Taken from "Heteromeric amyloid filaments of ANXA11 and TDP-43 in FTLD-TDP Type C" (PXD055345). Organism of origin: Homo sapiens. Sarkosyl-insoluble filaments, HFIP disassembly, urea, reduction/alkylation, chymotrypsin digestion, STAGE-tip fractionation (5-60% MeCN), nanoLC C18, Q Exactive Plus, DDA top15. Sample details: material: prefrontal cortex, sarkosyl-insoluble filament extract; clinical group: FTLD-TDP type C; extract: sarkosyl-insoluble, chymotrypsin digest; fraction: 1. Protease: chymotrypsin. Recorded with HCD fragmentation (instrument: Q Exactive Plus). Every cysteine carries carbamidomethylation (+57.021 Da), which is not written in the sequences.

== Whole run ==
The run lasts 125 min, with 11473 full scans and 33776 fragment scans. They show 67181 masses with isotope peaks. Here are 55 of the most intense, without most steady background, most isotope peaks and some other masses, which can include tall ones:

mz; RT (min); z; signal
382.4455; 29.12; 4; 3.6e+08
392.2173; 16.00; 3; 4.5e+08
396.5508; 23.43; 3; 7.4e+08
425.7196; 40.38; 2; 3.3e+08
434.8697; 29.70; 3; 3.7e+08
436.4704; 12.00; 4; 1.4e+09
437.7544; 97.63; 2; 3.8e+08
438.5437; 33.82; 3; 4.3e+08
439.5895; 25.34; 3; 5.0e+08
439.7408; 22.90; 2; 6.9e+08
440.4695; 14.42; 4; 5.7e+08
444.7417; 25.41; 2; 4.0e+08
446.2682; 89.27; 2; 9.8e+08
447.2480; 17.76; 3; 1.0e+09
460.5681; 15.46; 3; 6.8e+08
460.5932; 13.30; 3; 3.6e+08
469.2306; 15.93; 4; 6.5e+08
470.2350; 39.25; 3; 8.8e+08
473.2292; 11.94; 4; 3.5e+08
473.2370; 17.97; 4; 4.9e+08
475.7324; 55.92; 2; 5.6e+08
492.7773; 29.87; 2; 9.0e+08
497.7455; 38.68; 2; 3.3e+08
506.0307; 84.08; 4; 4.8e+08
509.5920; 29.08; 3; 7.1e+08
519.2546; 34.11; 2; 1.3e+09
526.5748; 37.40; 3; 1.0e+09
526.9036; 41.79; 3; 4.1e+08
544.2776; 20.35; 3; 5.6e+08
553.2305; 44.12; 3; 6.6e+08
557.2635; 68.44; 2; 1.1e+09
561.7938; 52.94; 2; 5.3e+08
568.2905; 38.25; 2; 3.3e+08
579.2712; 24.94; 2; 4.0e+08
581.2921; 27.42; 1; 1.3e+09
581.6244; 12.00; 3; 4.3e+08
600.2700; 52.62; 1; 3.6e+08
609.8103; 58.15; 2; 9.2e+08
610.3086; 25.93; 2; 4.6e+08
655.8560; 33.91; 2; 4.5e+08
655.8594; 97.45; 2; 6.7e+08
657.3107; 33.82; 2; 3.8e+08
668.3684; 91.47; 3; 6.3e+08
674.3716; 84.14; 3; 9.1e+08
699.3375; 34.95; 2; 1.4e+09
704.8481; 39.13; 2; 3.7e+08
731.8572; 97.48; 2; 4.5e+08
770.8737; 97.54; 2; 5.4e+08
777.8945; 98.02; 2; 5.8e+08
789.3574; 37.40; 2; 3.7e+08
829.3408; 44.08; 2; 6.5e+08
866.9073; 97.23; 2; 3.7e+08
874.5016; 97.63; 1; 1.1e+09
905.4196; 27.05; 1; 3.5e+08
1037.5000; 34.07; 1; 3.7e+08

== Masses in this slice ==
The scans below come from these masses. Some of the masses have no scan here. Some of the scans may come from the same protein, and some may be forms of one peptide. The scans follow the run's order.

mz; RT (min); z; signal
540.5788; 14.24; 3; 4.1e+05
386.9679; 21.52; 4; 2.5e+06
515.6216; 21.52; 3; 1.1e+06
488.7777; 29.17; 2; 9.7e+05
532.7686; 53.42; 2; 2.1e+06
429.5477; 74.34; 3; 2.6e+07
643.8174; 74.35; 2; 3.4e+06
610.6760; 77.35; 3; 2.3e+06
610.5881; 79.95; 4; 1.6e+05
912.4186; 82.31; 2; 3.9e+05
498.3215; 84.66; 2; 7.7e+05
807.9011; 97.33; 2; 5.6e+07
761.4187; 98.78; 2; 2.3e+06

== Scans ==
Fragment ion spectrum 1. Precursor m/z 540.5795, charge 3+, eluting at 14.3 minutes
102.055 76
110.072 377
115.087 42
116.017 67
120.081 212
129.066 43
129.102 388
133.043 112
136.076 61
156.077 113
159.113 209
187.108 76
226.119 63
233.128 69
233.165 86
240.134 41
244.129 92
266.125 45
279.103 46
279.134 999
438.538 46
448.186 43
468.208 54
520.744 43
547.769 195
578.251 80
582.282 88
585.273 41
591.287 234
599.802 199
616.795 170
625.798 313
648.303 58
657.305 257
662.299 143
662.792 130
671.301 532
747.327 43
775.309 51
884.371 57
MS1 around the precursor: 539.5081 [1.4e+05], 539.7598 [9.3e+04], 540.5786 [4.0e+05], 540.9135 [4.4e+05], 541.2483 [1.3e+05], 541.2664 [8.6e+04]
Interpreted peaks:
y2 279.134
b2 187.108
b10^2 547.769
b11^2 591.287
b12^2 671.301
b11-H2O^2 582.282
b12-H2O^2 662.299
b12-NH3^2 662.792
a2 159.113
internal-DK 244.129
immonium H 110.072
immonium C(cam) 133.043
immonium Y 136.076
Putative IDs:
1. SVDKHGRQADSCPY (confidence 85%)
Source protein: CREB-regulated transcription coactivator 1 (CRTC1, Q6UUV9)

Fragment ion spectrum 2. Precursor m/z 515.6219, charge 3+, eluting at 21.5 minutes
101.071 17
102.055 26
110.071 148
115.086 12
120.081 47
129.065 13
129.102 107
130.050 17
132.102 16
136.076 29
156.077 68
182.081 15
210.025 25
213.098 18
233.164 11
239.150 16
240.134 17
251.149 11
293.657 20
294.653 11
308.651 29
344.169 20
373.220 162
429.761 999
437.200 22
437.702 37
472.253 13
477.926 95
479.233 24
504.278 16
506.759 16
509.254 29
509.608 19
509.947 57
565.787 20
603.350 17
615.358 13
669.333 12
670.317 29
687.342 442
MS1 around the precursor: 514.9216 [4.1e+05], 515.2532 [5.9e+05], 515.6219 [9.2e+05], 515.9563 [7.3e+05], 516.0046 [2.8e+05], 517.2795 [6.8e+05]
Interpreted peaks:
y1 132.102
y4 504.278
y5 603.350
y7^2 429.761
b6 687.342
b6^2 344.169
b6-H2O 669.333
b6-NH3 670.317
parent-NH3^3 509.947
internal-VSRE 472.253
immonium E 102.055
Putative IDs:
1. KTREGN(+0.98)VRVSREL (confidence 90%)
Source protein: Guanine nucleotide-binding protein G(I)/G(S)/G(T) subunit beta-2 (GNB2, P62879) (or a close relative)

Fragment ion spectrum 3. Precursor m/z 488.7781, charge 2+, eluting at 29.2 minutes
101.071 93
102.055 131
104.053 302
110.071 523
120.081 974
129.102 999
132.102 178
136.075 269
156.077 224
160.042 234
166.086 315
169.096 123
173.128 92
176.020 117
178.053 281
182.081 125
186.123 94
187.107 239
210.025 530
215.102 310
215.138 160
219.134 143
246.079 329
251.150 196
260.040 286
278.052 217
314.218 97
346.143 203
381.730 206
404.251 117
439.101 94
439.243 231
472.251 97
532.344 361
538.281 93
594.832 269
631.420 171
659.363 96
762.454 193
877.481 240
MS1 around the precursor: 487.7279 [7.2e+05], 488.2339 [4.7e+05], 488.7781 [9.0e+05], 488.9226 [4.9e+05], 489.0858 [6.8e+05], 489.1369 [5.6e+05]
Interpreted peaks:
y1 132.102
y2 219.134
y4 404.251
y5 532.344
y7 762.454
y7^2 381.730
y8 877.481
y8^2 439.243
b2 215.102
b3 346.143
a2 187.107
internal-KGK 314.218
immonium M 104.053
Putative IDs:
1. VDMVKGKSL (confidence 99%)
Source protein: D-3-phosphoglycerate dehydrogenase (PHGDH, O43175)

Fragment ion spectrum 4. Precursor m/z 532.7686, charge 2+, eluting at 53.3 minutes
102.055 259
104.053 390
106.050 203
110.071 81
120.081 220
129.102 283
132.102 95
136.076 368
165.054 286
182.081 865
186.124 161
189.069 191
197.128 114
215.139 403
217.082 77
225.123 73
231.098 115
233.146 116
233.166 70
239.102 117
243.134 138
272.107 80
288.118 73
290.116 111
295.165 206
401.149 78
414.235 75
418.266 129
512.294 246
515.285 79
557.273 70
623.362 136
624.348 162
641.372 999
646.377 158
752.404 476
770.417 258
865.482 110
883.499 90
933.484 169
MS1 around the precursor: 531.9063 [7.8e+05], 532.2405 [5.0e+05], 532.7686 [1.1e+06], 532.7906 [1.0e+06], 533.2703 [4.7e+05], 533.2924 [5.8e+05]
Interpreted peaks:
y1 132.102
y2 233.146
y4 418.266
y6 646.377
y9 933.484
b2 189.069
b3 290.116
y2-H2O 215.139
y5-H2O 515.285
b3-H2O 272.107
b4-H2O 401.149
internal-GTE 288.118
internal-LN(+0.98)GK 414.235
immonium E 102.055
immonium M 104.053
Putative IDs:
1. MGTELN(+0.98)GKTL (confidence 95%)
Source protein: D-3-phosphoglycerate dehydrogenase (PHGDH, O43175)

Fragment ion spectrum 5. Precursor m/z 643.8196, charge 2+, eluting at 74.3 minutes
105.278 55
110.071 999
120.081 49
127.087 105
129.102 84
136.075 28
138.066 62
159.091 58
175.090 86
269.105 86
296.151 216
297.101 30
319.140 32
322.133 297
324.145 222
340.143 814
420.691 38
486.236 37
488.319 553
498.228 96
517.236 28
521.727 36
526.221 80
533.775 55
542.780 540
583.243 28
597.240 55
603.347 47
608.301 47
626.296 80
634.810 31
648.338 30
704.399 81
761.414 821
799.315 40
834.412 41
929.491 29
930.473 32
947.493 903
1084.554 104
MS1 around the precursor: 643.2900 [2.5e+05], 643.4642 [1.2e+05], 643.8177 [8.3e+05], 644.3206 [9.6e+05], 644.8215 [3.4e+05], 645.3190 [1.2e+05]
Interpreted peaks:
y4 488.319
y5 603.347
y6 704.399
y7 761.414
y8 947.493
y9 1084.554
y9^2 542.780
y10^2 608.301
b3 340.143
b4 526.221
b5 583.243
b7 799.315
b9^2 521.727
y8-H2O 929.491
y8-NH3 930.473
y9-H2O^2 533.775
b3-H2O 322.133
a2 175.090
a4 498.228
parent-H2O^2 634.810
internal-MH 269.105
internal-HW-CO 296.151
internal-HW 324.145
immonium H 110.071
immonium W 159.091
Putative IDs:
1. AMHWGTDSRLL (confidence 99%)
Source protein: Guanine nucleotide-binding protein G(I)/G(S)/G(T) subunit beta-2 (GNB2, P62879) (or a close relative)

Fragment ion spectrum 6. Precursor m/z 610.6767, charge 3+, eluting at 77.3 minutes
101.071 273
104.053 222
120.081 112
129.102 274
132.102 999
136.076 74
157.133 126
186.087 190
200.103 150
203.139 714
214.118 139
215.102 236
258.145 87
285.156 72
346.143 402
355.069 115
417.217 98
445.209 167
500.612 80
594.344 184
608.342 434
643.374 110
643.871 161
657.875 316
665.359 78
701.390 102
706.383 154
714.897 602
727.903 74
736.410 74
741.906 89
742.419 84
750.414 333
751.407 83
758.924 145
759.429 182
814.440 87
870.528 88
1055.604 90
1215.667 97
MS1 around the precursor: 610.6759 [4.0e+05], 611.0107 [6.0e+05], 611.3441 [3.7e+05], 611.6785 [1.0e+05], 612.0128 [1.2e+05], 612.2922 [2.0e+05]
Relative to scan 3, the neutral mass is about 853.47 Da heavier. Recurring here: that scan's b2, b3 and y1.
Interpreted peaks:
y1 132.102
y2 203.139
b2 215.102
b3 346.143
b4 445.209
b12 1215.667
b12^2 608.342
b13^2 657.875
b14^2 714.897
b15^2 750.414
b16^2 814.440
b14-NH3^2 706.383
b15-NH3^2 741.906
a4 417.217
internal-NA 186.087
internal-AQ 200.103
internal-VN 214.118
internal-TGV 258.145
internal-VNA 285.156
immonium Q 101.071
immonium M 104.053
Putative IDs:
1. VDMVKGKSLTGVVNAQAL (confidence 99%)
Source protein: D-3-phosphoglycerate dehydrogenase (PHGDH, O43175)

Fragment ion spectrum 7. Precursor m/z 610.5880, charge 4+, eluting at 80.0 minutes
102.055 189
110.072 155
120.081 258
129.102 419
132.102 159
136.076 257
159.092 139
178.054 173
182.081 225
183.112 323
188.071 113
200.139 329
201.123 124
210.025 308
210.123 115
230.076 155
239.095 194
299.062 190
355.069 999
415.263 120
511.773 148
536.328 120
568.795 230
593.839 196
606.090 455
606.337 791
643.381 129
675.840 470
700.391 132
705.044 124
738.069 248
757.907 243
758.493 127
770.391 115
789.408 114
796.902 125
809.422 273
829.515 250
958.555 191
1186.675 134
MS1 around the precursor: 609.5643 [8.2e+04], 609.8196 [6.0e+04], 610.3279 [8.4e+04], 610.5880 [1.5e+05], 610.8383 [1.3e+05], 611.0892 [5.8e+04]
Interpreted peaks:
y1 132.102
y7 758.493
y8 829.515
y8^2 415.263
y9 958.555
y10^2 536.328
y11 1186.675
y11^2 593.839
y12^2 643.381
y13^2 700.391
y14^2 757.907
y21^3 705.044
y22^3 738.069
b2-H2O 210.123
b9-NH3 809.422
b11-H2O^2 511.773
b12-H2O^2 568.795
b14-H2O^2 675.840
b16-H2O^2 796.902
a2 200.139
parent-H2O^4 606.090
parent-NH3^4 606.337
internal-DN 230.076
immonium E 102.055
Putative IDs:
1. QVVGRAGTGVDNVDLEAATRKGIL (confidence 90%)
Source protein: D-3-phosphoglycerate dehydrogenase (PHGDH, O43175)

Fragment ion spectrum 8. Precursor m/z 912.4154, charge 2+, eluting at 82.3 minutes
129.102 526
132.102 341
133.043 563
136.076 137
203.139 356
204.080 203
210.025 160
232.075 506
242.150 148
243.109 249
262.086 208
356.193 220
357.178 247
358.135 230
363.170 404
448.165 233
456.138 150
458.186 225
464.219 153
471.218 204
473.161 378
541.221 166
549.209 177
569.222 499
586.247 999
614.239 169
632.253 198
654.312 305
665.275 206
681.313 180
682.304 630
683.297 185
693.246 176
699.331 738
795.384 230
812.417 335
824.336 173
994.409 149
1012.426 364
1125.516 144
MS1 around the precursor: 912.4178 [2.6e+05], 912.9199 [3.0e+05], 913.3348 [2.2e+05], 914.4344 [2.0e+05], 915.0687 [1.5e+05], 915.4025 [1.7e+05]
Interpreted peaks:
y1 132.102
y2 203.139
y3 363.170
y4 464.219
y10 1012.426
y11 1125.516
b4 458.186
b5 586.247
b6 699.331
b7 812.417
y10-H2O 994.409
b5-NH3 569.222
b6-NH3 682.304
b7-NH3 795.384
internal-CA-CO 204.080
internal-CA 232.075
internal-QI 242.150
internal-NQ 243.109
internal-TC 262.086
internal-NQI 356.193
internal-DNQ 358.135
internal-DNQI 471.218
internal-DDNQ 473.161
immonium C(cam) 133.043
Putative IDs:
1. LDDNQIITSSGDTTCAL (confidence 99%)
Source protein: Guanine nucleotide-binding protein G(I)/G(S)/G(T) subunit beta-2 (GNB2, P62879)

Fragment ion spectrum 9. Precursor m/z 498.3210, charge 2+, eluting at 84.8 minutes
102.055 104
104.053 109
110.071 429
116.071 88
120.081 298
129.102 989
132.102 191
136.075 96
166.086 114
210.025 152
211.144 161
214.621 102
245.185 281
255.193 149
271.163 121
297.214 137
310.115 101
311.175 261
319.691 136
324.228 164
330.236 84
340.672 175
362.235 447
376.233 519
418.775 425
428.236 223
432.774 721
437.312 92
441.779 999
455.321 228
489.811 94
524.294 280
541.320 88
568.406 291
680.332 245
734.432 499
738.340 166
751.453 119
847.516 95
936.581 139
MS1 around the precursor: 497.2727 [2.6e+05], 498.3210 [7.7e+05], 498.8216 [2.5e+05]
Interpreted peaks:
y1 132.102
y2 245.185
y4 455.321
y5 568.406
b3 428.236
b4 541.320
b4^2 271.163
b5^2 319.691
b6 751.453
b6^2 376.233
b7^2 432.774
y4-H2O 437.312
b4-NH3 524.294
b5-NH3^2 311.175
b6-NH3 734.432
b7-NH3 847.516
parent-NH3^2 489.811
internal-LP 211.144
internal-LPL 324.228
Putative IDs:
1. RRDLPLLL (confidence 85%)
Source protein: D-3-phosphoglycerate dehydrogenase (PHGDH, O43175)

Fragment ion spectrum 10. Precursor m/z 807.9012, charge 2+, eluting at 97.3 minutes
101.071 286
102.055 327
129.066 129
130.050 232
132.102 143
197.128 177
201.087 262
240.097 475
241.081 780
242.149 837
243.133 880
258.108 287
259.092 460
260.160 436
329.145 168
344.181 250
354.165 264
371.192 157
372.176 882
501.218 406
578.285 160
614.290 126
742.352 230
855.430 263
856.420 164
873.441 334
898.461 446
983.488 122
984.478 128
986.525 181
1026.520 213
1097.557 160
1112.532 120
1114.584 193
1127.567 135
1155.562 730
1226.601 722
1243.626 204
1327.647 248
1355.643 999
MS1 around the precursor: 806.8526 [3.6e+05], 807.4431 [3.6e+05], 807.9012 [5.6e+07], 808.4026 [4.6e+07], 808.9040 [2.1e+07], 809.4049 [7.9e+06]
Interpreted peaks:
y1 132.102
y2 260.160
y7 873.441
y8 986.525
y9 1114.584
y10 1243.626
b1 130.050
b2 259.092
b3 372.176
b4 501.218
b7 898.461
b8 1026.520
b9 1155.562
b9^2 578.285
b10 1226.601
b11 1355.643
y2-H2O 242.149
y2-NH3 243.133
y3-H2O 371.192
y7-H2O 855.430
y7-NH3 856.420
y9-NH3 1097.557
b2-H2O 241.081
b3-H2O 354.165
a1 102.055
a3 344.181
a9 1127.567
a11 1327.647
internal-EA 201.087
internal-EQ-H2O 240.097
internal-EQ 258.108
internal-QEA 329.145
immonium Q 101.071
Putative IDs:
1. (+42.01)-SELEQLRQEAEQL (confidence 99%)
Source protein: Guanine nucleotide-binding protein G(I)/G(S)/G(T) subunit beta-2 (GNB2, P62879) (or a close relative)

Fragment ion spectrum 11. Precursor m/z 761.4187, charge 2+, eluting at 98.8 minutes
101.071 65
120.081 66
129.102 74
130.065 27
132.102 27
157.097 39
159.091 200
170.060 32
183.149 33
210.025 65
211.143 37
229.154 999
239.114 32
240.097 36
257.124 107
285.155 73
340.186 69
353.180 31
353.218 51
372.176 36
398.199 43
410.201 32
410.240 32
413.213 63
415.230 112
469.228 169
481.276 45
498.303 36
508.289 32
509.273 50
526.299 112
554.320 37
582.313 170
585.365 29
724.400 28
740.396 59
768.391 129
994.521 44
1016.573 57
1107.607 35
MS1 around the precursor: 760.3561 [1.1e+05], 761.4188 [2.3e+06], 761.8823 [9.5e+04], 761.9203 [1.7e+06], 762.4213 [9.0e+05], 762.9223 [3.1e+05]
Interpreted peaks:
y1 132.102
y2 229.154
y3 415.230
b2 157.097
b3 285.155
b4 413.213
b5 526.299
b9 994.521
b10 1107.607
y2-H2O 211.143
y6-H2O 768.391
b5-H2O 508.289
b5-NH3 509.273
a2 129.102
a5 498.303
internal-QQ 257.124
internal-PLE 340.186
internal-LEE 372.176
internal-PLEE 469.228
internal-PLEEI 582.313
immonium Q 101.071
immonium W 159.091
Putative IDs:
1. GVQQLPLEEIWPL (confidence 99%)
Source protein: D-3-phosphoglycerate dehydrogenase (PHGDH, O43175)

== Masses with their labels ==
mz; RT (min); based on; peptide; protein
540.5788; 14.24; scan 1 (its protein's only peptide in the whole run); SVDKHGRQADSCPY; CRTC1 (rests on one peptide)
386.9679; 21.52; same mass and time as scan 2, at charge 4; KTREGN(+0.98)VRVSREL; GNB2 (or a close relative)
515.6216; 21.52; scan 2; KTREGN(+0.98)VRVSREL; GNB2 (or a close relative)
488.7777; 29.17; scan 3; VDMVKGKSL; PHGDH
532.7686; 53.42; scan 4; MGTELN(+0.98)GKTL; PHGDH
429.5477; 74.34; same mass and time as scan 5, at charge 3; AMHWGTDSRLL; GNB2 (or a close relative)
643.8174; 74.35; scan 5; AMHWGTDSRLL; GNB2 (or a close relative)
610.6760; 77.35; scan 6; VDMVKGKSLTGVVNAQAL; PHGDH
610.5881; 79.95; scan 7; QVVGRAGTGVDNVDLEAATRKGIL; PHGDH
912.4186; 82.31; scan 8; LDDNQIITSSGDTTCAL; GNB2
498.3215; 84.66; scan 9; RRDLPLLL; PHGDH
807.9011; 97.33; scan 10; (+42.01)-SELEQLRQEAEQL; GNB2 (or a close relative)
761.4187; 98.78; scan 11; GVQQLPLEEIWPL; PHGDH

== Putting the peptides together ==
- Scans 2, 5, 8 and 10: 4 peptides of Guanine nucleotide-binding protein G(I)/G(S)/G(T) subunit beta-2 (GNB2, P62879). These scans cover residues 2-14, 60-70, 127-139 and 152-168 of its 340 residues. 3 of the peptides could also come from a close relative.
- Scans 3, 4, 6, 7, 9 and 11: 6 peptides of D-3-phosphoglycerate dehydrogenase (PHGDH, O43175). These scans cover residues 71-94, 139-148, 187-199, 304-321 and 460-467 of its 533 residues.